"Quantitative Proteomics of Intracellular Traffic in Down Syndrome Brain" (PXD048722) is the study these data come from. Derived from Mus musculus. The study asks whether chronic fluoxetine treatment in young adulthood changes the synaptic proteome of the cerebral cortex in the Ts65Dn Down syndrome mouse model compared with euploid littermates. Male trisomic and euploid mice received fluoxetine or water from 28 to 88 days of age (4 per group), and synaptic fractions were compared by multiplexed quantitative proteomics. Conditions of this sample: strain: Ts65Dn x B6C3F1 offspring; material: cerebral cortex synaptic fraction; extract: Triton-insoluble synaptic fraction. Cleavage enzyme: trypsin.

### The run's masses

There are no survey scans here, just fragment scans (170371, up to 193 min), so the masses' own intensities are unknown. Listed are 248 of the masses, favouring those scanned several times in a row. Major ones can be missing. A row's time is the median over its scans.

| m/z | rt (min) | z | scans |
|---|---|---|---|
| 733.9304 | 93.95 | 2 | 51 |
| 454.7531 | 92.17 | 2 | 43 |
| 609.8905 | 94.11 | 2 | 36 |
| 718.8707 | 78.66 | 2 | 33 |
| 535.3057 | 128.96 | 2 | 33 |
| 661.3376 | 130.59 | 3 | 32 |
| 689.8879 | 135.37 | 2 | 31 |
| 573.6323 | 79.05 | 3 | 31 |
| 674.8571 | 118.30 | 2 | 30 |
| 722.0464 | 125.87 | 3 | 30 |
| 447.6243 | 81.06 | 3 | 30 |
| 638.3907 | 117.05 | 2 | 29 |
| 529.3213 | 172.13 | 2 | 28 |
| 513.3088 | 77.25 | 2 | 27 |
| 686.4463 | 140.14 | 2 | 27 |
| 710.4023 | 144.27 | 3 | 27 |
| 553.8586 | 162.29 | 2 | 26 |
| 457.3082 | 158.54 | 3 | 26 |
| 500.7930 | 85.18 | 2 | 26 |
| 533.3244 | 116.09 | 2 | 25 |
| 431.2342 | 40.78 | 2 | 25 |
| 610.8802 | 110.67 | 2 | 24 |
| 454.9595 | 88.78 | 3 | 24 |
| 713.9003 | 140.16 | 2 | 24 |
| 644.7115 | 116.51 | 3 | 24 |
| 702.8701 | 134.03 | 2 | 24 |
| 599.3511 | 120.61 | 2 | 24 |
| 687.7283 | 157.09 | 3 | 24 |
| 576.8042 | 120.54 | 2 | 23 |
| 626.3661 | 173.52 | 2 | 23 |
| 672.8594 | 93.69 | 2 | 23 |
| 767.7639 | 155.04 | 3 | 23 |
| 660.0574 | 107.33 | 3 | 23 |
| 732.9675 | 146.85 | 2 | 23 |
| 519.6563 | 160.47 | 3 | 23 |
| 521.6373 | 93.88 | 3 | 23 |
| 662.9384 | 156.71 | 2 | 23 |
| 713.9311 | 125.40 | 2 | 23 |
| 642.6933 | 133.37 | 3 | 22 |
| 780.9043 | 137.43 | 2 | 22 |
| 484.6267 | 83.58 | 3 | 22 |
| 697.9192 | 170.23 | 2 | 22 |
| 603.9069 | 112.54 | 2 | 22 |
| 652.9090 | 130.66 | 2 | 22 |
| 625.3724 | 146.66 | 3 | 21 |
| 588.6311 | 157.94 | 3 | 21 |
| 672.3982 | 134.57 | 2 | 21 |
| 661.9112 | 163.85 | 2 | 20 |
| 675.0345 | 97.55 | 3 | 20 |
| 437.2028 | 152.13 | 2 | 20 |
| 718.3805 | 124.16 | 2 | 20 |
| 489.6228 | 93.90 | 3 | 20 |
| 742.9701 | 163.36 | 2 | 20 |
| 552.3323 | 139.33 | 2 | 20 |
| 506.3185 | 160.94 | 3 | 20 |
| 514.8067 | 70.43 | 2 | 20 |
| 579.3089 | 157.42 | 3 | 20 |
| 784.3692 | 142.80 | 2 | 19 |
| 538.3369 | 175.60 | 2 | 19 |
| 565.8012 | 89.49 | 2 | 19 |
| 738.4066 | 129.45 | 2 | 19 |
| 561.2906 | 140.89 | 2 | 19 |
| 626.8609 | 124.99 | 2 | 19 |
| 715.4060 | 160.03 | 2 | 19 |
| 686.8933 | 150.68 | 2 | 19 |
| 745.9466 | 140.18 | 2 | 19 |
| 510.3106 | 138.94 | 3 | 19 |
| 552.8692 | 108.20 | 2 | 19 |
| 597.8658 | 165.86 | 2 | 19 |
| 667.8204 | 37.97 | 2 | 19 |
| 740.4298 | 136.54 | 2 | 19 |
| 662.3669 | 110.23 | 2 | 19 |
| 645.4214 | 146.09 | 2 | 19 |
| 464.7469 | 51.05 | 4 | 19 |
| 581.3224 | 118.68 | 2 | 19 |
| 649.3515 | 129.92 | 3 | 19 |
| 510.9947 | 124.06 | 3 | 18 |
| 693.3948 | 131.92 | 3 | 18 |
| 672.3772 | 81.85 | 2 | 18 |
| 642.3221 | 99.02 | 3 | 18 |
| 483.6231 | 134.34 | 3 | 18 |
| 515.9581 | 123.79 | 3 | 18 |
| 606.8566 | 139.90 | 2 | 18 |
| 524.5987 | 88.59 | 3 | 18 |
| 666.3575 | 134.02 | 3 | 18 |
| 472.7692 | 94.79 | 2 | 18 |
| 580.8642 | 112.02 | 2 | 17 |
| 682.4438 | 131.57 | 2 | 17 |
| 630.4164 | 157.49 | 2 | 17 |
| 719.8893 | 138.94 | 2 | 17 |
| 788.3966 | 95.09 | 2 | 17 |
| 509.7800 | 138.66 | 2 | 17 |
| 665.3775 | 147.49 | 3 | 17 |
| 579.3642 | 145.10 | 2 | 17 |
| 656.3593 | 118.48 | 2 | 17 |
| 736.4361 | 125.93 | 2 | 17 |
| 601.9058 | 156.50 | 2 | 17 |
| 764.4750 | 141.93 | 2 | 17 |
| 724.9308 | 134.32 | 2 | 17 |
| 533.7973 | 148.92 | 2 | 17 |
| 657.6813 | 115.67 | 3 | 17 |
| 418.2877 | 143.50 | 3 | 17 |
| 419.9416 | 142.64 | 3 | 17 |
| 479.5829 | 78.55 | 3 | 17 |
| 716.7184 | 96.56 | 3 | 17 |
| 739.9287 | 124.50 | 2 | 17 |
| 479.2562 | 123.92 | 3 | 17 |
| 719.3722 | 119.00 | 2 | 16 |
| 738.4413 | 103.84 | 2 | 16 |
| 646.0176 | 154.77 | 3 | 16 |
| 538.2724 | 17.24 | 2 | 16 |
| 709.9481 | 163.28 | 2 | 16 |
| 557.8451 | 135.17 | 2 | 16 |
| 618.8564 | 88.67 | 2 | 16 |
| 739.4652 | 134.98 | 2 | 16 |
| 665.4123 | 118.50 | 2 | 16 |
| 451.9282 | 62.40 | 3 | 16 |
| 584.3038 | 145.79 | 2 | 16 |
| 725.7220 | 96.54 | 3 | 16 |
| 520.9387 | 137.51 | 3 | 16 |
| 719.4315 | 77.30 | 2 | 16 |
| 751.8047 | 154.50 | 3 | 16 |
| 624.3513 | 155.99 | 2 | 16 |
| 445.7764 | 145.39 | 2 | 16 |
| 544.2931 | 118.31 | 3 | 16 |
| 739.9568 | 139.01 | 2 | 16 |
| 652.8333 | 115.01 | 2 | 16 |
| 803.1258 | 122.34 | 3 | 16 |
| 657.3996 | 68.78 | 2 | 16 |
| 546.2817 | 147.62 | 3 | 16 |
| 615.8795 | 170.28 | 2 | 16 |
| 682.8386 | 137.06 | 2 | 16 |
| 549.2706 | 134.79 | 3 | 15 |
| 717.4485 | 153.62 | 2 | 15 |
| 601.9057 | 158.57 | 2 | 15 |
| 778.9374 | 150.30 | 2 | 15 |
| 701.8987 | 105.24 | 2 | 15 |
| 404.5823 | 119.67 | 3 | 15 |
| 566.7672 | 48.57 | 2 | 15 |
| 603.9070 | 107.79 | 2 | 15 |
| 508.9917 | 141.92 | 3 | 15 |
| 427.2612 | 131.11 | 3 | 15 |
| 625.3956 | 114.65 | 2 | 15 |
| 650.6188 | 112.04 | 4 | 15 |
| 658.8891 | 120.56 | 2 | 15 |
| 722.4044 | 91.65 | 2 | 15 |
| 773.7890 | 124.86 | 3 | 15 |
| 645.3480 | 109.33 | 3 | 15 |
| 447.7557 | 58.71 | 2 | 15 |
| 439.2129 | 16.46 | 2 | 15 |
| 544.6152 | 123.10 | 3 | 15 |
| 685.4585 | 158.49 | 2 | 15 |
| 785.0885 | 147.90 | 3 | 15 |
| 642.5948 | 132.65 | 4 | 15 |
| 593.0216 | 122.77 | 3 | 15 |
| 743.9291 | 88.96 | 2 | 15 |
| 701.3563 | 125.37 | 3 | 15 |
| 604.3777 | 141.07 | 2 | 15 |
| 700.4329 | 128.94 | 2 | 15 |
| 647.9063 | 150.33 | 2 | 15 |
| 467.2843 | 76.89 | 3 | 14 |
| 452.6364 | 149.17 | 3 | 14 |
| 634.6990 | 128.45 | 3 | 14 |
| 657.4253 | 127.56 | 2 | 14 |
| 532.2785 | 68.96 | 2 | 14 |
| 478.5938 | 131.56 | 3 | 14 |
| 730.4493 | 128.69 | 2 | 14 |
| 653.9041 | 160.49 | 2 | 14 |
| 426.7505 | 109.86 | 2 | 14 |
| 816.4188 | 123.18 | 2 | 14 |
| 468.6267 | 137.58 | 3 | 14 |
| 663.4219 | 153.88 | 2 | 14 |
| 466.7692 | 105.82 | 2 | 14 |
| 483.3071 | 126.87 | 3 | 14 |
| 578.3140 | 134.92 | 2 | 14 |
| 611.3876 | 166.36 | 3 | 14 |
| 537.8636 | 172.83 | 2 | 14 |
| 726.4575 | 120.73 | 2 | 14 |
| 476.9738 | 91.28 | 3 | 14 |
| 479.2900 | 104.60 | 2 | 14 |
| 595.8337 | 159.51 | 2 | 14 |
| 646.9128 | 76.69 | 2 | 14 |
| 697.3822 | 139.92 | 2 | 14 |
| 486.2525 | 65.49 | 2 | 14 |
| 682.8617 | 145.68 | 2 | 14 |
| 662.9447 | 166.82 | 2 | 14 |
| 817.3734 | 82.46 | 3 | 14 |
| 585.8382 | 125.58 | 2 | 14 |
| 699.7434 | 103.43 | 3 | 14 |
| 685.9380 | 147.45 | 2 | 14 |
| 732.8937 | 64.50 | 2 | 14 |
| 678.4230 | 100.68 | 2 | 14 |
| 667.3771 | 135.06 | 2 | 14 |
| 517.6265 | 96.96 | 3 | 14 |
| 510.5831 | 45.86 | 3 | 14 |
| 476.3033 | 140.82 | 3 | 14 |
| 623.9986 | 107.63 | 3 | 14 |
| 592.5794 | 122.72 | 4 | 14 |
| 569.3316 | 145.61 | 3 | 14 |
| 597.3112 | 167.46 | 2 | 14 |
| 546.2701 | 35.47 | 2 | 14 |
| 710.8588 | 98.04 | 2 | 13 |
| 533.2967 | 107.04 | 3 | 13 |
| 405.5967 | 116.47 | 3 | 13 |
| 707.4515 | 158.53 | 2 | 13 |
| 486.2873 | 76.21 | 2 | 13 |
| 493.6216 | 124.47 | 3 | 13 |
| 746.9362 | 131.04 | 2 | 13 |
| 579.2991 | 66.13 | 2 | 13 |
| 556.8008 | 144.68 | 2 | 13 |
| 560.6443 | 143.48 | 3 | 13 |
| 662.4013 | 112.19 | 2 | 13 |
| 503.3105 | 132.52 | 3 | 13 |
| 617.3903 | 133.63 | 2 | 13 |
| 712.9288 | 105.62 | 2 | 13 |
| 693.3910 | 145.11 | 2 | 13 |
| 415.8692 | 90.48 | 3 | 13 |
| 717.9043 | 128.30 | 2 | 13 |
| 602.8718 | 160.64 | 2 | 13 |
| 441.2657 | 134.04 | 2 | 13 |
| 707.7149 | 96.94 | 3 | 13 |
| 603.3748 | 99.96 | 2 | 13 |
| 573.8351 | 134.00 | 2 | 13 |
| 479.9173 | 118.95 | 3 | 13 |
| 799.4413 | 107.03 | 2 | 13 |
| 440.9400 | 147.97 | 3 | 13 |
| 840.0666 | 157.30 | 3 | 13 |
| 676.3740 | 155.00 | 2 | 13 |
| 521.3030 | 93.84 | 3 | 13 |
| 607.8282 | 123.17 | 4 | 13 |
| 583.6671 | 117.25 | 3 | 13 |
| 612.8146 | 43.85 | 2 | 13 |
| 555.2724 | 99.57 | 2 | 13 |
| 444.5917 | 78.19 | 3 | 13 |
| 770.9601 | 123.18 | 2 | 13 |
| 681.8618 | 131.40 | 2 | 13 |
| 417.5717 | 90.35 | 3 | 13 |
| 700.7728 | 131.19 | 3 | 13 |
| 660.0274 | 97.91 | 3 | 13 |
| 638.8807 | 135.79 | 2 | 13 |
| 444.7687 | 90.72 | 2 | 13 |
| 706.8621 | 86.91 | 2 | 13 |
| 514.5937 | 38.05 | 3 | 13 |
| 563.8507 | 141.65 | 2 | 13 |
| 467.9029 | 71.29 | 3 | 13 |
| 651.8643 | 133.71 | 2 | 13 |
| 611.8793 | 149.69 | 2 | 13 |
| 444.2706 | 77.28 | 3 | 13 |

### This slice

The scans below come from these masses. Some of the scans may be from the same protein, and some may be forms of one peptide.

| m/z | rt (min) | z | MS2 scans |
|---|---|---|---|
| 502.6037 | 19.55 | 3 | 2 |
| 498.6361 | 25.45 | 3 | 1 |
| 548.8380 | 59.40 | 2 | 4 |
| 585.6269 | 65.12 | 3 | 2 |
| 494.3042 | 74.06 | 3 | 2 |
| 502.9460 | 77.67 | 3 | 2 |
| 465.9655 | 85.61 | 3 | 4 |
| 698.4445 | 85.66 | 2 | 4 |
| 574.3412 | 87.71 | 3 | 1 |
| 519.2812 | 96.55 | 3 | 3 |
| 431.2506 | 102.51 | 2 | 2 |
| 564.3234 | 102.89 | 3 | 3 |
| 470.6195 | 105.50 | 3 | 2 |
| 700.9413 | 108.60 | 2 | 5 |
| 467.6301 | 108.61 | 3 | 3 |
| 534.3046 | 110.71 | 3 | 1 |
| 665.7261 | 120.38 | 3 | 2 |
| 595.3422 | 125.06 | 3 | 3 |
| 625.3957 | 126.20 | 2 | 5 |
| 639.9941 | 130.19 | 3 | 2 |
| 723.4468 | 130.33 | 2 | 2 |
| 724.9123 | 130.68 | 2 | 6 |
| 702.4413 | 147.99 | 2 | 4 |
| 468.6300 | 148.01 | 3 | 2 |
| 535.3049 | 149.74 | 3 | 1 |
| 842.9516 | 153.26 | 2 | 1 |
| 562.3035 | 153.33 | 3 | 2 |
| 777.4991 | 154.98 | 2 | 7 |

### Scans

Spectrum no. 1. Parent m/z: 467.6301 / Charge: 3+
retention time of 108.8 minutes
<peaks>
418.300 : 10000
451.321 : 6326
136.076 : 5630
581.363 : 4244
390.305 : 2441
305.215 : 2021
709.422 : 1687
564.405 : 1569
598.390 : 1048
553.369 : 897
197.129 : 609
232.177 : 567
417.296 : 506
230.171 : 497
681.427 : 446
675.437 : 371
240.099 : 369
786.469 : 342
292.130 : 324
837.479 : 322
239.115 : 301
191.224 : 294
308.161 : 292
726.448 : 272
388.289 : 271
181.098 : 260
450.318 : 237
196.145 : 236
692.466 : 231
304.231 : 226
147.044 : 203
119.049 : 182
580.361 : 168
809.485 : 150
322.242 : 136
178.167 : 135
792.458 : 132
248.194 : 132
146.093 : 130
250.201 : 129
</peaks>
Sequence: [TMTpro]-LYGAQIK[TMTpro] (very strong)
From: CBY1-interacting BAR domain-containing protein 2 (Cibar2, Q3V2J0)
Peak identities:
418.300: b1
451.321: y1
136.076: imm(Y)
581.363: b2
390.305: a1
305.215: tag ion
709.422: b4
564.405: y2
553.369: a2
681.427: a4
675.437: y3-NH3
292.130: int YGA
837.479: b5
692.466: y3
809.485: a5

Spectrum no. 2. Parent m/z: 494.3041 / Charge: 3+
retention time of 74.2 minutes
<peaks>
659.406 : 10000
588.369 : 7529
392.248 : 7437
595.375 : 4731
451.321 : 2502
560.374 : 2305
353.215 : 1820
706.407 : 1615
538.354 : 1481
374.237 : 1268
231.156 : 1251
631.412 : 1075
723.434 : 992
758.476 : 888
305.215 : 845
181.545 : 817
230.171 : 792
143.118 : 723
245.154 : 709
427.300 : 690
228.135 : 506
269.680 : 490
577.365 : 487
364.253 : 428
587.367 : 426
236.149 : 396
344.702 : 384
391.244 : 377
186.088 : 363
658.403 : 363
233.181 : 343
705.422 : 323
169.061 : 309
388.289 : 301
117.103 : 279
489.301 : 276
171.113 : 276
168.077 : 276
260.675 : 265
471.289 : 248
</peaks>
Sequence: [TMTpro]-SPVAVQGSK[TMTpro] (very strong)
From: Delta(3,5)-Delta(2,4)-dienoyl-CoA isomerase, mitochondrial (Ech1, O35459)
Peak identities:
659.406: b4
588.369: b3
392.248: b1
595.375: y3
451.321: y1
560.374: a3
353.215: y4-H2O²⁺
706.407: y4-NH3
538.354: y2
631.412: a4
723.434: y4
758.476: b5
305.215: tag ion
143.118: int VA-CO
228.135: int VQ
269.680: y2²⁺
577.365: y3-H2O
364.253: a1
186.088: int QG
705.422: y4-H2O
489.301: b2
171.113: int VA
260.675: y2-H2O²⁺
471.289: b2-H2O

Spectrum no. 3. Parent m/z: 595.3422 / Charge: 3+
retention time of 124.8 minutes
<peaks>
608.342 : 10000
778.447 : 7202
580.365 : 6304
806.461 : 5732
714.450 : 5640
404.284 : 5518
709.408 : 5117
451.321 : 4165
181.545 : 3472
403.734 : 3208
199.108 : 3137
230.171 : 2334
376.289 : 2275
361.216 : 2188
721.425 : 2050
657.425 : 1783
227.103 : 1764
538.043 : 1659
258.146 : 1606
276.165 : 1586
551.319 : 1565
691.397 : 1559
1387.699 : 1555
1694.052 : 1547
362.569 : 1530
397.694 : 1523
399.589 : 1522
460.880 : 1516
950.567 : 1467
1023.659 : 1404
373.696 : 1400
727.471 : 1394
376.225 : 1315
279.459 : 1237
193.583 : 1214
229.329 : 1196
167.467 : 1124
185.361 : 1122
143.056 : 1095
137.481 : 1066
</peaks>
Sequence: [TMTpro]-VM[Oxidation]GLGLSPEEK[TMTpro] (very strong)
From: Apoptosis-inducing factor 1, mitochondrial (Aifm1, Q9Z0X1)
Peak identities:
608.342: b3
778.447: b5
580.365: y2
806.461: y4
714.450: b5-CH4SO
404.284: b1
709.408: y3
451.321: y1
403.734: y4²⁺
199.108: int PE-CO
376.289: a1
721.425: b4
657.425: b4-CH4SO
227.103: int PE
258.146: int GLS
551.319: b2
691.397: y3-H2O

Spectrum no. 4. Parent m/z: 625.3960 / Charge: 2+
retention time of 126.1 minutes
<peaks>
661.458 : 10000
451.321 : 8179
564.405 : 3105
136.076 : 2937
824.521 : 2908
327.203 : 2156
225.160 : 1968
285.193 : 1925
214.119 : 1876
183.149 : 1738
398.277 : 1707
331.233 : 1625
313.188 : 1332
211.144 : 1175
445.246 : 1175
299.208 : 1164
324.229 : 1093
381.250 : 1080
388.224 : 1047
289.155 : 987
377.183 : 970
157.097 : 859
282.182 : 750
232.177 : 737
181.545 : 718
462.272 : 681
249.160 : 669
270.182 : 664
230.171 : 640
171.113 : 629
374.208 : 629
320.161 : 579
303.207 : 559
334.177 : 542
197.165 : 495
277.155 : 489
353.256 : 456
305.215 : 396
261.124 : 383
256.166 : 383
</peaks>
Sequence: LGVGVYPIK[TMTpro] (very strong)
From: Membrane-associated phosphatidylinositol transfer protein 2 (Pitpnm2, Q6ZPQ6)
Peak identities:
661.458: y3
451.321: y1
564.405: y2
136.076: imm(Y)
824.521: y4
327.203: b4
214.119: int GVG
183.149: int PI-CO
313.188: int GVGV
211.144: int PI
299.208: a4
157.097: int GV
270.182: b3
171.113: b2
374.208: int YPI
320.161: int GVY
305.215: tag ion
261.124: int YP
256.166: int VGV

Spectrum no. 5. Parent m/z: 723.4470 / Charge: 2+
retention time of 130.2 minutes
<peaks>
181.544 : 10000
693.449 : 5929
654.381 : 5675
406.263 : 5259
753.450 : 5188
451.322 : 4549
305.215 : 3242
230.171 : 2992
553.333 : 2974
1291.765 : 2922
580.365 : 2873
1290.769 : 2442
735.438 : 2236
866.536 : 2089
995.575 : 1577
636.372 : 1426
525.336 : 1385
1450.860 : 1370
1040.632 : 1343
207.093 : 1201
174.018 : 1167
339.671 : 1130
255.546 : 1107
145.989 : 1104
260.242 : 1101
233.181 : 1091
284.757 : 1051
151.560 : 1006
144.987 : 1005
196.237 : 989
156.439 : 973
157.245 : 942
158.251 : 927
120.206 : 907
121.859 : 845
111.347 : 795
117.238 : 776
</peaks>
Sequence: [TMTpro]-TFTVIEK[TMTpro] (very strong)
From: Delta(3,5)-Delta(2,4)-dienoyl-CoA isomerase, mitochondrial (Ech1, O35459)
Peak identities:
693.449: y3
654.381: b3
406.263: b1
753.450: b4
451.322: y1
305.215: tag ion
553.333: b2
580.365: y2
735.438: b4-H2O
866.536: b5
995.575: b6
636.372: b3-H2O
525.336: a2
1040.632: y6

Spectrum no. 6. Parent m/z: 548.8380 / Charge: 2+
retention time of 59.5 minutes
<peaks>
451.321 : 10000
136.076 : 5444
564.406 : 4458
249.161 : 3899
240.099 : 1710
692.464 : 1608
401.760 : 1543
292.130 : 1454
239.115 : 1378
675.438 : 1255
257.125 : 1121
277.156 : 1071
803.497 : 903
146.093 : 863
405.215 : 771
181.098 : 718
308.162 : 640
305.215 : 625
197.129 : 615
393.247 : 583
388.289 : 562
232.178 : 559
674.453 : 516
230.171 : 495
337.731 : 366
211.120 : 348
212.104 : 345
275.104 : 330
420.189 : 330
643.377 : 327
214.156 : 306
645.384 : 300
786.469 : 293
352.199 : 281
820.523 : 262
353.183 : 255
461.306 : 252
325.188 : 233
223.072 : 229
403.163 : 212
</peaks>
Relative to scan 1, the neutral mass is about 304.21 Da lighter. Recurring here: scan 1's y1, y2 and y3. Shifted by that mass: that scan's b2 to 277.156, b4 to 405.215.
Sequence: LYGAQIK[TMTpro] (strong)
From: CBY1-interacting BAR domain-containing protein 2 (Cibar2, Q3V2J0)
Peak identities:
451.321: y1
136.076: imm(Y)
564.406: y2
249.161: a2
692.464: y3
292.130: int YGA
675.438: y3-NH3
257.125: int GAQ
277.156: b2
803.497: y5-NH3
405.215: b4
305.215: tag ion
674.453: y3-H2O
420.189: int YGAQ
820.523: y5

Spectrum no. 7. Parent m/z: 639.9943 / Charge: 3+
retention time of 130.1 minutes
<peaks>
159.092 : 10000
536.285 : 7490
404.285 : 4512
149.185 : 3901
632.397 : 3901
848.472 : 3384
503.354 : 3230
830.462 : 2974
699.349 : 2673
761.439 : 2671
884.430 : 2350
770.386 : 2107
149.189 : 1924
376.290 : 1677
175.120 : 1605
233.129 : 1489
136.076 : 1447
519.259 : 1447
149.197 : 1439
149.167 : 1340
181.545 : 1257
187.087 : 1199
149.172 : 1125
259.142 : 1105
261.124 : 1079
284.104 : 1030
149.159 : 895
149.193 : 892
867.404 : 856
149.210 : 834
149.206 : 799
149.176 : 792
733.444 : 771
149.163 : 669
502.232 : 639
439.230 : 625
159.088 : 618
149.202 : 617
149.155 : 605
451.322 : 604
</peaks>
Sequence: [TMTpro]-VVEESWNAYPYTR (very strong)
From: Membrane-associated phosphatidylinositol transfer protein 2 (Pitpnm2, Q6ZPQ6)
Peak identities:
159.092: imm(W)
536.285: y4
404.285: b1
632.397: b3
848.472: b5
503.354: b2
830.462: b5-H2O
699.349: y5
761.439: b4
884.430: y7
770.386: y6
376.290: a1
175.120: y1
233.129: int YP-CO
136.076: imm(Y)
519.259: y4-NH3
259.142: y2-NH3
261.124: int YP
867.404: y7-NH3
733.444: a4
439.230: y3

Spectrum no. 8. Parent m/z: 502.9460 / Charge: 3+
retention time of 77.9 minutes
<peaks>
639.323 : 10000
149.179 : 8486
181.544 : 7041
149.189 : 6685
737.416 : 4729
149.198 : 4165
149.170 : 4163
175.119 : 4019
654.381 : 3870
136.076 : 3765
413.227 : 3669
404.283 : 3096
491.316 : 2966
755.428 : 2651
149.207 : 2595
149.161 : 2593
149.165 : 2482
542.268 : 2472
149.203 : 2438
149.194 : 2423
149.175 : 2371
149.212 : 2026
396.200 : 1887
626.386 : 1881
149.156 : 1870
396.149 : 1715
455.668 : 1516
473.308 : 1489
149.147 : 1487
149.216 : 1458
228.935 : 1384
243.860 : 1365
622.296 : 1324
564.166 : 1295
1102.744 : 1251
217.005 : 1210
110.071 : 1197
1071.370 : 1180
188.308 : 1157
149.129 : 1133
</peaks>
Sequence: [TMTpro]-VSYTIPETHR (very strong)
From: Membrane-associated phosphatidylinositol transfer protein 2 (Pitpnm2, Q6ZPQ6)
Peak identities:
639.323: y5
737.416: b4-H2O
175.119: y1
654.381: b3
136.076: imm(Y)
413.227: y3
404.283: b1
491.316: b2
755.428: b4
542.268: y4
396.200: y3-NH3
626.386: a3
473.308: b2-H2O
622.296: y5-NH3
110.071: imm(H)

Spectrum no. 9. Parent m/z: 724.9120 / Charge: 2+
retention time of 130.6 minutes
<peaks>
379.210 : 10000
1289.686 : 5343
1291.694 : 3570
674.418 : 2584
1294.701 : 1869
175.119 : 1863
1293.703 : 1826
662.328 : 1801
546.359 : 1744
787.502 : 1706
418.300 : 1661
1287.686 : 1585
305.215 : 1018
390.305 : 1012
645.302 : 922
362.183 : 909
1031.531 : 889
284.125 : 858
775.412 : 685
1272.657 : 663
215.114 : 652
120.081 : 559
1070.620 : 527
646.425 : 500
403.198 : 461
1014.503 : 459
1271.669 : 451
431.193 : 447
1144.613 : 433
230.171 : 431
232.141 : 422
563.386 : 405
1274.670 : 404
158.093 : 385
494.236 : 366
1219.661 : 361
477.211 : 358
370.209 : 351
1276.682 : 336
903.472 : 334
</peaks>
Sequence: [TMTpro]-LQQLPADFGR (very strong)
From: Leucine-rich repeat-containing protein 59 (Lrrc59, Q922Q8)
Peak identities:
379.210: y3
674.418: b3
175.119: y1
662.328: y6
546.359: b2
787.502: b4
418.300: b1
305.215: tag ion
390.305: a1
645.302: y6-NH3
362.183: y3-NH3
1031.531: y9
284.125: int PAD
775.412: y7
215.114: y2-NH3
120.081: imm(F)
1070.620: b7
646.425: a3
1014.503: y9-NH3
431.193: int PADF
232.141: y2
158.093: y1-NH3
494.236: y4
477.211: y4-NH3
370.209: int QQL
903.472: y8

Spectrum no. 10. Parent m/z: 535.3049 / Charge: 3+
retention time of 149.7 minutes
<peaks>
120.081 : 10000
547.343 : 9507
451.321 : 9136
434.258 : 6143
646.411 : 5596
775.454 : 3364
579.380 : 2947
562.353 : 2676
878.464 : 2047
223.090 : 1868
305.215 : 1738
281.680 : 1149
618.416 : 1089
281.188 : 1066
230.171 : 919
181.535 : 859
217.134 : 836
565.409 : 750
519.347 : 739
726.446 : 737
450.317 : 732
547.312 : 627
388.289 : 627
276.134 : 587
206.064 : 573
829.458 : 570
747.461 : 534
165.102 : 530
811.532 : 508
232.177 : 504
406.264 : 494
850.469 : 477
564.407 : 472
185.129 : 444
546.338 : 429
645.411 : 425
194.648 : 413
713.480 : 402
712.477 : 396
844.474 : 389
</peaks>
Sequence: [TMTpro]-ELVECFQK[TMTpro] (very strong)
From: Delta(3,5)-Delta(2,4)-dienoyl-CoA isomerase, mitochondrial (Ech1, O35459)
Peak identities:
120.081: imm(F)
547.343: b2
451.321: y1
434.258: b1
646.411: b3
775.454: b4
579.380: y2
562.353: y2-NH3
878.464: b5
305.215: tag ion
281.680: y2-NH3²⁺
618.416: a3
519.347: a2
726.446: y3
276.134: int FQ
829.458: y4
747.461: a4
406.264: a1
850.469: a5

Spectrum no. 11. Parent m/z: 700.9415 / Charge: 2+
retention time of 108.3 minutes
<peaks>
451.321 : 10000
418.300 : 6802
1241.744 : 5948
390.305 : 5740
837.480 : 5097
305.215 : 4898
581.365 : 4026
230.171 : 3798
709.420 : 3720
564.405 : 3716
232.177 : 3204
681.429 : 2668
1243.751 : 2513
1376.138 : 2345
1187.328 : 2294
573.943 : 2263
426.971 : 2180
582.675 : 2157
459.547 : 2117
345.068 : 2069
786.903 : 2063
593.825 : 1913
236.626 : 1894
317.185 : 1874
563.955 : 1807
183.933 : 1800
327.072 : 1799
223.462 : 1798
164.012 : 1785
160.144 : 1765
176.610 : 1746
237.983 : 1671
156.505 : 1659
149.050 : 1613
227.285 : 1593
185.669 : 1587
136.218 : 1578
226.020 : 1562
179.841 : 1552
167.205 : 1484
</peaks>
The same neutral mass as scan 1, in a different charge state and at about the same time. The peaks in common include that scan's b1, b2, b4, b5, y1 and y2.
Sequence: [TMTpro]-LYGAQIK[TMTpro] (very strong)
From: CBY1-interacting BAR domain-containing protein 2 (Cibar2, Q3V2J0)
Peak identities:
451.321: y1
418.300: b1
390.305: a1
837.480: b5
305.215: tag ion
581.365: b2
709.420: b4
564.405: y2
681.429: a4

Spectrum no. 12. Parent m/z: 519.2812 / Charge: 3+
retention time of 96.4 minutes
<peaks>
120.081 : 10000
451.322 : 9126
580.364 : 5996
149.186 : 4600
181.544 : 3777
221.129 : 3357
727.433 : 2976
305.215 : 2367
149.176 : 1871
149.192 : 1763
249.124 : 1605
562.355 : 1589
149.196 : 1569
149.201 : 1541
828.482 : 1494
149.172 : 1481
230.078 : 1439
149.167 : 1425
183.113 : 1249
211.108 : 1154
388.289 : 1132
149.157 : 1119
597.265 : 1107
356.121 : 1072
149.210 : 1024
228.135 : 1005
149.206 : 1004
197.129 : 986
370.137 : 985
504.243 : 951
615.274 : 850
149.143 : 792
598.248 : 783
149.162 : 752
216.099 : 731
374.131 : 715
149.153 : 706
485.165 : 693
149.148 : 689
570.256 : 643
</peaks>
Sequence: LNDGSQITFEK[TMTpro] (very strong)
From: Apoptosis-inducing factor 1, mitochondrial (Aifm1, Q9Z0X1)
Peak identities:
120.081: imm(F)
451.322: y1
580.364: y2
221.129: int TF-CO
727.433: y3
305.215: tag ion
249.124: int TF
562.355: y2-H2O
828.482: y4
230.078: int ND
211.108: b2-NH3
597.265: b6-H2O
228.135: b2
615.274: b6
598.248: b6-NH3
216.099: int SQ
374.131: int NDGS

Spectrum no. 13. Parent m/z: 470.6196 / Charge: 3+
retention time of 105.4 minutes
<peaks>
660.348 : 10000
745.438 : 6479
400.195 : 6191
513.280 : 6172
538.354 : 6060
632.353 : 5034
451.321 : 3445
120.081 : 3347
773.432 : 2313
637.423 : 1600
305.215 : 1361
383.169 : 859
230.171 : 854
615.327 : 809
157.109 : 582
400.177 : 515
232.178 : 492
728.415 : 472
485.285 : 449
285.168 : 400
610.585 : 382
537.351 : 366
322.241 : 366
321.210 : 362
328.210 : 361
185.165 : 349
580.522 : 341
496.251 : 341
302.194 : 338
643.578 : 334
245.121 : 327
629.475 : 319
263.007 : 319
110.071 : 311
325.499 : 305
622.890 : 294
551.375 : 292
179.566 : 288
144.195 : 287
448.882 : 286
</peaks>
Sequence: RQDLFIVSK[TMTpro] (very strong)
From: Aldo-keto reductase family 1 member B1 (Akr1b1, P45376)
Peak identities:
660.348: b5
745.438: a6
400.195: b3
513.280: b4
538.354: y2
632.353: a5
451.321: y1
120.081: imm(F)
773.432: b6
637.423: y3
305.215: tag ion
383.169: b3-NH3
485.285: a4
285.168: b2
496.251: b4-NH3

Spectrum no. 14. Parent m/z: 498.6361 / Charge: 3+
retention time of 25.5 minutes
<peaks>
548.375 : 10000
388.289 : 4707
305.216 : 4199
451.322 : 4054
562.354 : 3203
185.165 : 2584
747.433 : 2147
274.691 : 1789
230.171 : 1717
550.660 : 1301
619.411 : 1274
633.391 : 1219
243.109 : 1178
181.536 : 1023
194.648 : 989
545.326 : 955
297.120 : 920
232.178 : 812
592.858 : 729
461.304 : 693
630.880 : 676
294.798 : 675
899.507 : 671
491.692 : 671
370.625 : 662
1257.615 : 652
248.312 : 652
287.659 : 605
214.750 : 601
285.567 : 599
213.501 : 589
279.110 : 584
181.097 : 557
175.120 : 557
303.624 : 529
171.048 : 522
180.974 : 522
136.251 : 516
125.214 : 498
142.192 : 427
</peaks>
Sequence: K[TMTpro]EANQAPK[TMTpro] (moderate); alternatively [TMTpro]-KEANQAPK[TMTpro] (very weak)
Localization is not certain.
From: Leucine-rich repeat-containing protein 59 (Lrrc59, Q922Q8)
Peak identities, assuming the first:
548.375: y2
305.216: tag ion
451.322: y1
562.354: b2
747.433: b4
274.691: y2²⁺
619.411: y3
633.391: b3
243.109: int NQ
545.326: b2-NH3

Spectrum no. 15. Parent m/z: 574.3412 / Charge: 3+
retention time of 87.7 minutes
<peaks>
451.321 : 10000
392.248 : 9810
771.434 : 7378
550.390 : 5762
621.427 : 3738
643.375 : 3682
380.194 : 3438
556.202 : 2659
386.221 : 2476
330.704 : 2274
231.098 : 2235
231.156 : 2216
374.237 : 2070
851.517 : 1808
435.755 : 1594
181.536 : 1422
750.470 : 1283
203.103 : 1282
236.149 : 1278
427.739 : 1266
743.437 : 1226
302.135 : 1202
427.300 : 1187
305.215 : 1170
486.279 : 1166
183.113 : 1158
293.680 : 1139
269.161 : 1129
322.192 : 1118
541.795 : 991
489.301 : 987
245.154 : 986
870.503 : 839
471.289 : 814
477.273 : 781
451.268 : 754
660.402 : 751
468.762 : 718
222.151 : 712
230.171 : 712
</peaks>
Sequence: [TMTpro]-SPPGQVTEAVK[TMTpro] (very strong)
From: Aldo-keto reductase family 1 member B1 (Akr1b1, P45376)
Peak identities:
451.321: y1
392.248: b1
771.434: b5
550.390: y2
621.427: y3
643.375: b4
380.194: int PPGQ
231.098: int TE
851.517: y5
750.470: y4
203.103: int TE-CO
743.437: a5
302.135: int TEA
305.215: tag ion
489.301: b2
870.503: b6
471.289: b2-H2O

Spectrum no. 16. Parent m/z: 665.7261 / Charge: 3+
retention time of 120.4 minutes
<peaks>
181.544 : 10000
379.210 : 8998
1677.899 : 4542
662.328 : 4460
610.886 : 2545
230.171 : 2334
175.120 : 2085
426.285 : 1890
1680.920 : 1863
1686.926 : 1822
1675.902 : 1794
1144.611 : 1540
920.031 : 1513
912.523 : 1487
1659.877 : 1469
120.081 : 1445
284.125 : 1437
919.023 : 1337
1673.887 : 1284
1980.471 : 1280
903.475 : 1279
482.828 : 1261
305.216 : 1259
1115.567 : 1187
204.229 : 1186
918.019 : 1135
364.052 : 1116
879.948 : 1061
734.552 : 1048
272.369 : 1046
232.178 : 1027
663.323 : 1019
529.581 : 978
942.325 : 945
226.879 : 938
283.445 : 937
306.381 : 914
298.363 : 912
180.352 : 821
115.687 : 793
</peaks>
Relative to scan 9, this peptide measures about 546.35 Da heavier. Shared peaks include that scan's y1, y3, y6 and y8.
Sequence: [TMTpro]-NK[TMTpro]LQQLPADFGR (very strong)
From: Leucine-rich repeat-containing protein 59 (Lrrc59, Q922Q8)
Peak identities:
379.210: y3
662.328: y6
610.886: b5²⁺
175.120: y1
426.285: b2²⁺
1144.611: y10
120.081: imm(F)
284.125: int PAD
903.475: y8
482.828: b3²⁺
305.216: tag ion

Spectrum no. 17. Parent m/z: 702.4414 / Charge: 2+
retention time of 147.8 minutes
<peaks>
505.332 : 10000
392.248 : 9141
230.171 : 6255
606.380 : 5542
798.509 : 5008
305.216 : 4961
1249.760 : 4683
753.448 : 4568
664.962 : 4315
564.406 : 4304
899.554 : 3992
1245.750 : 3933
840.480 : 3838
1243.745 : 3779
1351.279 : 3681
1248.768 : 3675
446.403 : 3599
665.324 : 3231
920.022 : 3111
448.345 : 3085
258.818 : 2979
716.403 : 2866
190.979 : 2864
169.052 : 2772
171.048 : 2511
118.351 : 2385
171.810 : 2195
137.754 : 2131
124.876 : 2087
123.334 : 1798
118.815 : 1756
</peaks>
Sequence: [TMTpro]-SITFSK[TMTpro]L (very strong)
From: Delta(3,5)-Delta(2,4)-dienoyl-CoA isomerase, mitochondrial (Ech1, O35459)
Peak identities:
505.332: b2
392.248: b1
606.380: b3
798.509: y4
305.216: tag ion
753.448: b4
564.406: y2
899.554: y5
840.480: b5

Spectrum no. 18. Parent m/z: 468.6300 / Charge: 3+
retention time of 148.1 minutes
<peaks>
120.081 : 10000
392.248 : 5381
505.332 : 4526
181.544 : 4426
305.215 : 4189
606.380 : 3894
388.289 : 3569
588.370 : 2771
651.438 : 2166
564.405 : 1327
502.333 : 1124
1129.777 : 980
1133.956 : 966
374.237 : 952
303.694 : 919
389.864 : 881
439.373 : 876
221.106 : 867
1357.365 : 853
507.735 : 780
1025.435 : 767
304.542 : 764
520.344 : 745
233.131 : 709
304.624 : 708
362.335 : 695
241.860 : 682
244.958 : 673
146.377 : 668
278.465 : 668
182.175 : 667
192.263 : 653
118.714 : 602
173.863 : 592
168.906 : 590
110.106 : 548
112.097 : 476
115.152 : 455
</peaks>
The same neutral mass as scan 17, at another charge and at about the same time. Shared peaks include scan 17's b1, b2, b3 and y2.
Sequence: [TMTpro]-SITFSK[TMTpro]L (strong)
From: Delta(3,5)-Delta(2,4)-dienoyl-CoA isomerase, mitochondrial (Ech1, O35459)
Peak identities:
120.081: imm(F)
392.248: b1
505.332: b2
305.215: tag ion
606.380: b3
588.370: b3-H2O
651.438: y3
564.405: y2
502.333: int SK[TMTpro]-H2O
520.344: int SK[TMTpro]

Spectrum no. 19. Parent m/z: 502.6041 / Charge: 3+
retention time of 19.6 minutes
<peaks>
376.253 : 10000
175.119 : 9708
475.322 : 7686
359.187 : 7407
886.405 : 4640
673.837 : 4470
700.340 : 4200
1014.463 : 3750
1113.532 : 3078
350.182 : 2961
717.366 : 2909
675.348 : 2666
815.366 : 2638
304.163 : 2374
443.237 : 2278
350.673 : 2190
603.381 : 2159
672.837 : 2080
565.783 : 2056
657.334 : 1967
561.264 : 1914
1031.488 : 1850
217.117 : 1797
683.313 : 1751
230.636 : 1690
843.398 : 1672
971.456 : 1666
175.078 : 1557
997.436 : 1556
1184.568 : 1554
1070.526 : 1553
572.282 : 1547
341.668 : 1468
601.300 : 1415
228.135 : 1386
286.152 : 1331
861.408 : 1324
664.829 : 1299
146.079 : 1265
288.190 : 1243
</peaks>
Sequence: [TMTpro]-AVQADQERER (very strong)
From: Leucine-rich repeat-containing protein 59 (Lrrc59, Q922Q8)
Peak identities:
376.253: b1
175.119: y1
475.322: b2
359.187: y5²⁺
886.405: y7-NH3
700.340: y5-NH3
1014.463: y8-NH3
1113.532: y9-NH3
350.182: y5-H2O²⁺
717.366: y5
815.366: y6-NH3
304.163: y2
443.237: y3-NH3
350.673: y5-NH3²⁺
603.381: b3
565.783: y9²⁺
1031.488: y8
230.636: y3²⁺
572.282: y4-NH3
228.135: int VQ
286.152: y2-H2O

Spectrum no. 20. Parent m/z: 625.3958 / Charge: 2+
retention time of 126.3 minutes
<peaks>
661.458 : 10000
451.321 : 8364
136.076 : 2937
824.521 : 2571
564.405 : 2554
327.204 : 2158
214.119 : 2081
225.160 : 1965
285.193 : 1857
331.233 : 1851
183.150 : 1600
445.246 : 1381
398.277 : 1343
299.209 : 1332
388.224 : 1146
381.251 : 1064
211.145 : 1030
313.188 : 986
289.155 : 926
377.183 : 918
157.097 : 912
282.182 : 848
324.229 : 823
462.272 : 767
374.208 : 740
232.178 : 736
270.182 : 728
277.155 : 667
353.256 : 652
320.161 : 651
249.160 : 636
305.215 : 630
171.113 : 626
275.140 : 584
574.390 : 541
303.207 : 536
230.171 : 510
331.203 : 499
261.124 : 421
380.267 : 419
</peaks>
The same precursor as scan 4 and at about the same time. Recurring here: that scan's b2, b3, b4, y1, y2, y3 and y4.
Sequence: LGVGVYPIK[TMTpro] (very strong)
From: Membrane-associated phosphatidylinositol transfer protein 2 (Pitpnm2, Q6ZPQ6)
Peak identities:
661.458: y3
451.321: y1
136.076: imm(Y)
824.521: y4
564.405: y2
327.204: b4
214.119: int GVG
183.150: int PI-CO
299.209: a4
211.145: int PI
313.188: int GVGV
157.097: int GV
374.208: int YPI
270.182: b3
320.161: int GVY
305.215: tag ion
171.113: b2
261.124: int YP

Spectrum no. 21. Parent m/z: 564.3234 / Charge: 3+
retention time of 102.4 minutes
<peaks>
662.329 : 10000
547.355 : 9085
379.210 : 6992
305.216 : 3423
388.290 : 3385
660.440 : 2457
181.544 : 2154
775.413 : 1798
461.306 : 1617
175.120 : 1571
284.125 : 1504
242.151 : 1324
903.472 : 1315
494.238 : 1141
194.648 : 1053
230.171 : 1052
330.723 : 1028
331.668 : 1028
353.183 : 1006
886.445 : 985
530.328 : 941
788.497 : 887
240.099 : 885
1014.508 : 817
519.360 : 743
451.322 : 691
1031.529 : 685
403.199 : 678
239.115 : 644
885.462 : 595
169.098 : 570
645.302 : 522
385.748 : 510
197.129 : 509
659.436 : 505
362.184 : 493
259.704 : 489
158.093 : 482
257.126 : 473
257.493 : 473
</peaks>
Compared with scan 16, the neutral mass is about 304.21 Da lighter. Shared peaks include scan 16's y1, y3, y6 and y8. Shifted by that mass, divided by the ion's charge: that scan's b3²⁺ to 330.723.
Sequence: NK[TMTpro]LQQLPADFGR (very strong)
From: Leucine-rich repeat-containing protein 59 (Lrrc59, Q922Q8)
Peak identities:
662.329: y6
547.355: b2
379.210: y3
305.216: tag ion
660.440: b3
775.413: y7
175.120: y1
284.125: int PAD
242.151: int LQ
903.472: y8
494.238: y4
330.723: b3²⁺
331.668: y6²⁺
886.445: y8-NH3
530.328: b2-NH3
788.497: b4
1014.508: y9-NH3
519.360: a2
1031.529: y9
885.462: y8-H2O
169.098: int PA
645.302: y6-NH3
385.748: b4-H2O²⁺
362.184: y3-NH3
158.093: y1-NH3
257.126: int QQ

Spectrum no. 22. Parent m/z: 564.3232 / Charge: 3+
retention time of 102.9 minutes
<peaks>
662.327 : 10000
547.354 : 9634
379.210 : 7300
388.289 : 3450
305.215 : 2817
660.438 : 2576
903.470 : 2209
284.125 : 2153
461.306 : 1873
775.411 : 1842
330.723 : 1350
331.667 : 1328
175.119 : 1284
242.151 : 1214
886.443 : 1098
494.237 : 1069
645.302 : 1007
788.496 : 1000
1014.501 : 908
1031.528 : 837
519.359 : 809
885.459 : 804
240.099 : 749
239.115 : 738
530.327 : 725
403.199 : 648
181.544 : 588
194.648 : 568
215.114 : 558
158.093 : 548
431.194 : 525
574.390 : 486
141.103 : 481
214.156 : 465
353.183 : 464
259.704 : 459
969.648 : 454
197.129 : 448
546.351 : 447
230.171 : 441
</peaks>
The same precursor as scan 21. Shared peaks include scan 21's y1, y3, y4, y6, y6²⁺, y7, y8 and y9.
Sequence: NK[TMTpro]LQQLPADFGR (very strong)
From: Leucine-rich repeat-containing protein 59 (Lrrc59, Q922Q8)
Peak identities:
662.327: y6
547.354: b2
379.210: y3
305.215: tag ion
660.438: b3
903.470: y8
284.125: int PAD
775.411: y7
330.723: b3²⁺
331.667: y6²⁺
175.119: y1
242.151: int LQ
886.443: y8-NH3
494.237: y4
645.302: y6-NH3
788.496: b4
1014.501: y9-NH3
1031.528: y9
519.359: a2
885.459: y8-H2O
530.327: b2-NH3
215.114: y2-NH3
158.093: y1-NH3
431.194: int PADF
214.156: int LQ-CO

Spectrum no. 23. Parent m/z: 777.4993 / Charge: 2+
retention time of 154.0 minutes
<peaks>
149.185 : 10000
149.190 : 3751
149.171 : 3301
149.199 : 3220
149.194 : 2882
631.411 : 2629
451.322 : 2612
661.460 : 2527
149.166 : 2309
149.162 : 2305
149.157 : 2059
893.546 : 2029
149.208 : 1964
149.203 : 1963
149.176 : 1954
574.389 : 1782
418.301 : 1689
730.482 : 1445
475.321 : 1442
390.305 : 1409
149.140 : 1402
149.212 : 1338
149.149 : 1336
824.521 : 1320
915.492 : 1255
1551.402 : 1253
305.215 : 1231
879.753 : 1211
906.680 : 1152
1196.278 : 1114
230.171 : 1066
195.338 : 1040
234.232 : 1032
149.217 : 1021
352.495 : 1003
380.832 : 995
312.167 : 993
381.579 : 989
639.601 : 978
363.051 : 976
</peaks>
Relative to scan 4, the neutral mass is about 304.21 Da heavier. The peaks in common include scan 4's y1, y3 and y4. Shifted by that mass: that scan's b2 to 475.321, b3 to 574.389, b4 to 631.411.
Sequence: [TMTpro]-LGVGVYPIK[TMTpro] (very strong)
From: Membrane-associated phosphatidylinositol transfer protein 2 (Pitpnm2, Q6ZPQ6)
Peak identities:
631.411: b4
451.322: y1
661.460: y3
893.546: b6
574.389: b3
418.301: b1
730.482: b5
475.321: b2
390.305: a1
824.521: y4
305.215: tag ion

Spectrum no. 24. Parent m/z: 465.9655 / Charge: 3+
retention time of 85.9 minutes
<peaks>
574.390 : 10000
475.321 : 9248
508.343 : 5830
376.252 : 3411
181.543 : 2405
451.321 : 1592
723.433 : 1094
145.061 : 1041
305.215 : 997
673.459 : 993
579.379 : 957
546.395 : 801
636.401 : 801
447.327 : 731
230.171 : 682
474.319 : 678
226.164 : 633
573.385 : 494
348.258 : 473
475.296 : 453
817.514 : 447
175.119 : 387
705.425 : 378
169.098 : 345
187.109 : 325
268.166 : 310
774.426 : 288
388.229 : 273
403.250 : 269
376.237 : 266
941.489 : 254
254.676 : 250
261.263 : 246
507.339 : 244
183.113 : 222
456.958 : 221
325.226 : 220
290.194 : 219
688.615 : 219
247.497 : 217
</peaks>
Sequence: [TMTpro]-AVVVSGAGK[TMTpro] (very strong)
From: Delta(3,5)-Delta(2,4)-dienoyl-CoA isomerase, mitochondrial (Ech1, O35459)
Peak identities:
574.390: b3
475.321: b2
508.343: y2
376.252: b1
451.321: y1
723.433: y5
145.061: int SG
305.215: tag ion
673.459: b4
579.379: y3
546.395: a3
636.401: y4
447.327: a2
226.164: y1²⁺
348.258: a1
817.514: b6
705.425: y5-H2O
169.098: int VS-H2O
187.109: int VS
254.676: y2²⁺
290.194: y3²⁺

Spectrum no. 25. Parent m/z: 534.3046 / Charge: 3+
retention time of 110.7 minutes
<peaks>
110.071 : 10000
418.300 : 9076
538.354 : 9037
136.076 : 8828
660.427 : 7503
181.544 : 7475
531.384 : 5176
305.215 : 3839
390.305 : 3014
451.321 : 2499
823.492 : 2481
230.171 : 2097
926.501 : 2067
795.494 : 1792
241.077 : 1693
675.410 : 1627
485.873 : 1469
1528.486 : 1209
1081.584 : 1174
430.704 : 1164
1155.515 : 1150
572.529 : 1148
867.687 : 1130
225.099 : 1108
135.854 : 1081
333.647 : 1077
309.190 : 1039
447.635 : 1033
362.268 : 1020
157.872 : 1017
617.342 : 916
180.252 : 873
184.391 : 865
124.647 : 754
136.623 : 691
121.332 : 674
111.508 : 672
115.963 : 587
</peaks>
Sequence: [TMTpro]-LIEYCHSK[TMTpro] (very strong)
From: Aldo-keto reductase family 1 member B1 (Akr1b1, P45376)
Peak identities:
110.071: imm(H)
418.300: b1
538.354: y2
136.076: imm(Y)
660.427: b3
531.384: b2
305.215: tag ion
390.305: a1
451.321: y1
823.492: b4
926.501: b5
795.494: a4
241.077: int CH
675.410: y3
225.099: int HS

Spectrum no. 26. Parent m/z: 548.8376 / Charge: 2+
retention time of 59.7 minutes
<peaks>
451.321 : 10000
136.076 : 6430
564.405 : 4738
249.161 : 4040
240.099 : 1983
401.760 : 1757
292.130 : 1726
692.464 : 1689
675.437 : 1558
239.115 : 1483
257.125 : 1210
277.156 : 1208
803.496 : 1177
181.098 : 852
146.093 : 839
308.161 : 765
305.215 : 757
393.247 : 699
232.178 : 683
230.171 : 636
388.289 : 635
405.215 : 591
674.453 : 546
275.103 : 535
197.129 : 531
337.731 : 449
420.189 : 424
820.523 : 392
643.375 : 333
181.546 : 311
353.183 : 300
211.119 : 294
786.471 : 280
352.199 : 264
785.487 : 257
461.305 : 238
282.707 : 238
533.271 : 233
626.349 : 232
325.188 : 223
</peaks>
The same precursor as scan 6 and at about the same time. Recurring here: scan 6's b2, b4, y1, y2, y3 and y5.
Sequence: LYGAQIK[TMTpro] (strong)
From: CBY1-interacting BAR domain-containing protein 2 (Cibar2, Q3V2J0)
Peak identities:
451.321: y1
136.076: imm(Y)
564.405: y2
249.161: a2
292.130: int YGA
692.464: y3
675.437: y3-NH3
257.125: int GAQ
277.156: b2
803.496: y5-NH3
305.215: tag ion
405.215: b4
674.453: y3-H2O
420.189: int YGAQ
820.523: y5
533.271: b5

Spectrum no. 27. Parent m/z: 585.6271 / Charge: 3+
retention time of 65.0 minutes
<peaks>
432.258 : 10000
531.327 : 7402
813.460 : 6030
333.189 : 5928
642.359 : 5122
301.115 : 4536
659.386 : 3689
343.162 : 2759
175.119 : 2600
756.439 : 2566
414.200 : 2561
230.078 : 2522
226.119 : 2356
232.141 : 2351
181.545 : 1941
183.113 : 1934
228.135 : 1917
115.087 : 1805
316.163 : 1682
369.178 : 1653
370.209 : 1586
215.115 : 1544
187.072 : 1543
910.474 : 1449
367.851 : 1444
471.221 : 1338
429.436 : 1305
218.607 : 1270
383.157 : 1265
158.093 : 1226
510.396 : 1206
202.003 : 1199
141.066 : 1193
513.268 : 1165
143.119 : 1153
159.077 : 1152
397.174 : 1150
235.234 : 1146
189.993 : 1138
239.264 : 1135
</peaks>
Sequence: INDAVANEDGPQVVTGR (very strong)
From: Membrane-associated phosphatidylinositol transfer protein 2 (Pitpnm2, Q6ZPQ6)
Peak identities:
432.258: y4
531.327: y5
813.460: y8
333.189: y3
642.359: y6-NH3
301.115: int NDA
659.386: y6
343.162: b3
175.119: y1
756.439: y7
414.200: b4
230.078: int ND
226.119: int PQ
232.141: y2
228.135: b2
316.163: y3-NH3
370.209: y7-NH3²⁺
215.115: y2-NH3
187.072: int DA
910.474: y9-H2O
158.093: y1-NH3
141.066: int TG-H2O
513.268: b5
159.077: int TG
397.174: b4-NH3

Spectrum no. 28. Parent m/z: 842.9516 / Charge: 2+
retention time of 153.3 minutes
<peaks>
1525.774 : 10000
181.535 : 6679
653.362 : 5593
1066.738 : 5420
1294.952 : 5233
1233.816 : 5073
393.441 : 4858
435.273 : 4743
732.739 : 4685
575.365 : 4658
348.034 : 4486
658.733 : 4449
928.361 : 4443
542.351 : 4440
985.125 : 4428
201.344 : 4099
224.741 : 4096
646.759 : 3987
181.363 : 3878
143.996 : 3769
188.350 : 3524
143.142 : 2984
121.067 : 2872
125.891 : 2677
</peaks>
Sequence: [TMTpro]-GSFGLPGQSDFLR (weak)
From: Membrane-associated phosphatidylinositol transfer protein 2 (Pitpnm2, Q6ZPQ6), if the peptide is right
Peak identities:
653.362: b4
435.273: y3

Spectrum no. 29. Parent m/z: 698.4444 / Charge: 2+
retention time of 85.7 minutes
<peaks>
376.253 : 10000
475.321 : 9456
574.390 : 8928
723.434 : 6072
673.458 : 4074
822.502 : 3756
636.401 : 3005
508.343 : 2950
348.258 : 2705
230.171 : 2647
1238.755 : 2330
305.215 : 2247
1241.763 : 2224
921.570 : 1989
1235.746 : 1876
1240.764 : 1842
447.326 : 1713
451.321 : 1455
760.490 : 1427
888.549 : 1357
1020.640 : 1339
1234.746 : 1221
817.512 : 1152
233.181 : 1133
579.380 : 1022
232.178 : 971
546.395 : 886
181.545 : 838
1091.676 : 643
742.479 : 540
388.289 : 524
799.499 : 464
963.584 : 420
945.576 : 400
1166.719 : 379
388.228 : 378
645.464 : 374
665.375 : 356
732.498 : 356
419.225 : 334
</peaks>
Same neutral mass as scan 24, in a different charge state and at about the same time. The peaks in common include that scan's b3, b4, b6, y1, y2, y3, y4 and y5.
Sequence: [TMTpro]-AVVVSGAGK[TMTpro] (very strong)
From: Delta(3,5)-Delta(2,4)-dienoyl-CoA isomerase, mitochondrial (Ech1, O35459)
Peak identities:
376.253: b1
475.321: b2
574.390: b3
723.434: y5
673.458: b4
822.502: y6
636.401: y4
508.343: y2
348.258: a1
305.215: tag ion
921.570: y7
447.326: a2
451.321: y1
760.490: b5
888.549: b7
1020.640: y8
817.512: b6
579.380: y3
546.395: a3
742.479: b5-H2O
799.499: b6-H2O
945.576: b8
645.464: a4
732.498: a5

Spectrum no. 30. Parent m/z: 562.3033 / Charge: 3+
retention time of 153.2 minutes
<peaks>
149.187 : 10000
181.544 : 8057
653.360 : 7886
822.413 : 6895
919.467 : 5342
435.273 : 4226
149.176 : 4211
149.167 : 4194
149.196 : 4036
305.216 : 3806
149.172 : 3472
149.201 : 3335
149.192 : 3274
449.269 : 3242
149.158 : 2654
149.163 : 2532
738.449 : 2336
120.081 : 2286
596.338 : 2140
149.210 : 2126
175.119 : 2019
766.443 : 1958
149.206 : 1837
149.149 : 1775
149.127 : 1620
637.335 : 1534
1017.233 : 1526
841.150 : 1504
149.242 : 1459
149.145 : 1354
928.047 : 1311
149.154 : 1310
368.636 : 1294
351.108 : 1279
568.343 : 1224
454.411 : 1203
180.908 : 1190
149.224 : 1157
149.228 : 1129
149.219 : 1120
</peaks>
Sequence: [TMTpro]-GSFGLPGQSDFLR (very strong)
From: Membrane-associated phosphatidylinositol transfer protein 2 (Pitpnm2, Q6ZPQ6)
Peak identities:
653.360: b4
822.413: y7
919.467: y8
435.273: y3
305.216: tag ion
449.269: b2
738.449: a5
120.081: imm(F)
596.338: b3
175.119: y1
766.443: b5
637.335: y5
568.343: a3

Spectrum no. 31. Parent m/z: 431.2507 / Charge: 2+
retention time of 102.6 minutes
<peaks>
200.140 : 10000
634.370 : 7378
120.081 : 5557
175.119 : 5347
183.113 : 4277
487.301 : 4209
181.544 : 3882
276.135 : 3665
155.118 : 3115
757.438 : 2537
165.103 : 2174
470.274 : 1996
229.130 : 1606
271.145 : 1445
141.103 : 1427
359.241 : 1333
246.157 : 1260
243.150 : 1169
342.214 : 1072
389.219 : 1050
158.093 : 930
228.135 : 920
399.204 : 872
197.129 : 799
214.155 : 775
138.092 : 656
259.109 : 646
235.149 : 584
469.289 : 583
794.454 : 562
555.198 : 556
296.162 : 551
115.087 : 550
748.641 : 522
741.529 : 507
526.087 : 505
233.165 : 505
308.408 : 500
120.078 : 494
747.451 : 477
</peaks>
Sequence: no peptide assigned

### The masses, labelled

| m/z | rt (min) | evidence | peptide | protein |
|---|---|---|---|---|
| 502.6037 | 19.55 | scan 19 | [TMTpro]-AVQADQERER | Lrrc59 |
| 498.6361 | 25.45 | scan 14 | K[TMTpro]EANQAPK[TMTpro] (site uncertain) | Lrrc59 |
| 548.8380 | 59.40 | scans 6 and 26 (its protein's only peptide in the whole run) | LYGAQIK[TMTpro] | Cibar2 (rests on one peptide) |
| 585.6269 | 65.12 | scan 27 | INDAVANEDGPQVVTGR | Pitpnm2 |
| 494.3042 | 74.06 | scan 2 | [TMTpro]-SPVAVQGSK[TMTpro] | Ech1 |
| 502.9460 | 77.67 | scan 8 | [TMTpro]-VSYTIPETHR | Pitpnm2 |
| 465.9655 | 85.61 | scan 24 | [TMTpro]-AVVVSGAGK[TMTpro] | Ech1 |
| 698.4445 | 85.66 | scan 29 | [TMTpro]-AVVVSGAGK[TMTpro] | Ech1 |
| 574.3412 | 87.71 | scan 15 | [TMTpro]-SPPGQVTEAVK[TMTpro] | Akr1b1 |
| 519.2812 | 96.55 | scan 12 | LNDGSQITFEK[TMTpro] | Aifm1 |
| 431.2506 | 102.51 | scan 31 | not assigned | - |
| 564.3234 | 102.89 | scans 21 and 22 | NK[TMTpro]LQQLPADFGR | Lrrc59 |
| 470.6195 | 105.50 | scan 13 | RQDLFIVSK[TMTpro] | Akr1b1 |
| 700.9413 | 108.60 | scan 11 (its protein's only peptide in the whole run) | [TMTpro]-LYGAQIK[TMTpro] | Cibar2 (rests on one peptide) |
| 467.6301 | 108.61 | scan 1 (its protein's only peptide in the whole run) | [TMTpro]-LYGAQIK[TMTpro] | Cibar2 (rests on one peptide) |
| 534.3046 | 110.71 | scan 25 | [TMTpro]-LIEYCHSK[TMTpro] | Akr1b1 |
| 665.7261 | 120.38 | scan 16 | [TMTpro]-NK[TMTpro]LQQLPADFGR | Lrrc59 |
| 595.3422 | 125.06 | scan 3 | [TMTpro]-VM[Oxidation]GLGLSPEEK[TMTpro] | Aifm1 |
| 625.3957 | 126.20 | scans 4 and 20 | LGVGVYPIK[TMTpro] | Pitpnm2 |
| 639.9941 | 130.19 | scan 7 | [TMTpro]-VVEESWNAYPYTR | Pitpnm2 |
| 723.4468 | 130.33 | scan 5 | [TMTpro]-TFTVIEK[TMTpro] | Ech1 |
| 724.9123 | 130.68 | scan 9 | [TMTpro]-LQQLPADFGR | Lrrc59 |
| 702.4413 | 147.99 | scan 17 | [TMTpro]-SITFSK[TMTpro]L | Ech1 |
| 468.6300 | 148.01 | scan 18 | [TMTpro]-SITFSK[TMTpro]L | Ech1 |
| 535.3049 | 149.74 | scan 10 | [TMTpro]-ELVECFQK[TMTpro] | Ech1 |
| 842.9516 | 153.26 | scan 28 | [TMTpro]-GSFGLPGQSDFLR (uncertain) | Pitpnm2, if the peptide is right |
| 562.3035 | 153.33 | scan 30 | [TMTpro]-GSFGLPGQSDFLR | Pitpnm2 |
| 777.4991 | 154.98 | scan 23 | [TMTpro]-LGVGVYPIK[TMTpro] | Pitpnm2 |

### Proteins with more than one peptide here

- Scans 2, 5, 10, 17, 18, 24 and 29: 5 peptides of Delta(3,5)-Delta(2,4)-dienoyl-CoA isomerase, mitochondrial (Ech1, O35459). These scans cover residues 87-94, 103-111, 151-157, 267-275 and 321-327 of its 327 residues.
- Scans 3 and 12: 2 peptides of Apoptosis-inducing factor 1, mitochondrial (Aifm1, Q9Z0X1). These scans cover residues 98-108 and 244-254 of its 612 residues.
- Scans 4, 7, 8, 20, 23, 27 and 30: 5 peptides of Membrane-associated phosphatidylinositol transfer protein 2 (Pitpnm2, Q6ZPQ6). These scans cover residues 84-96, 993-1009, 1052-1070 and 1262-1274 of its 1335 residues. Scan 28 may belong here too.
- Scans 9, 14, 16, 19, 21 and 22: 4 peptides of Leucine-rich repeat-containing protein 59 (Lrrc59, Q922Q8). These scans cover residues 72-83, 150-159 and 219-226 of its 307 residues.
- Scans 13, 15 and 25: 3 peptides of Aldo-keto reductase family 1 member B1 (Akr1b1, P45376). These scans cover residues 23-33, 70-78 and 196-203 of its 316 residues.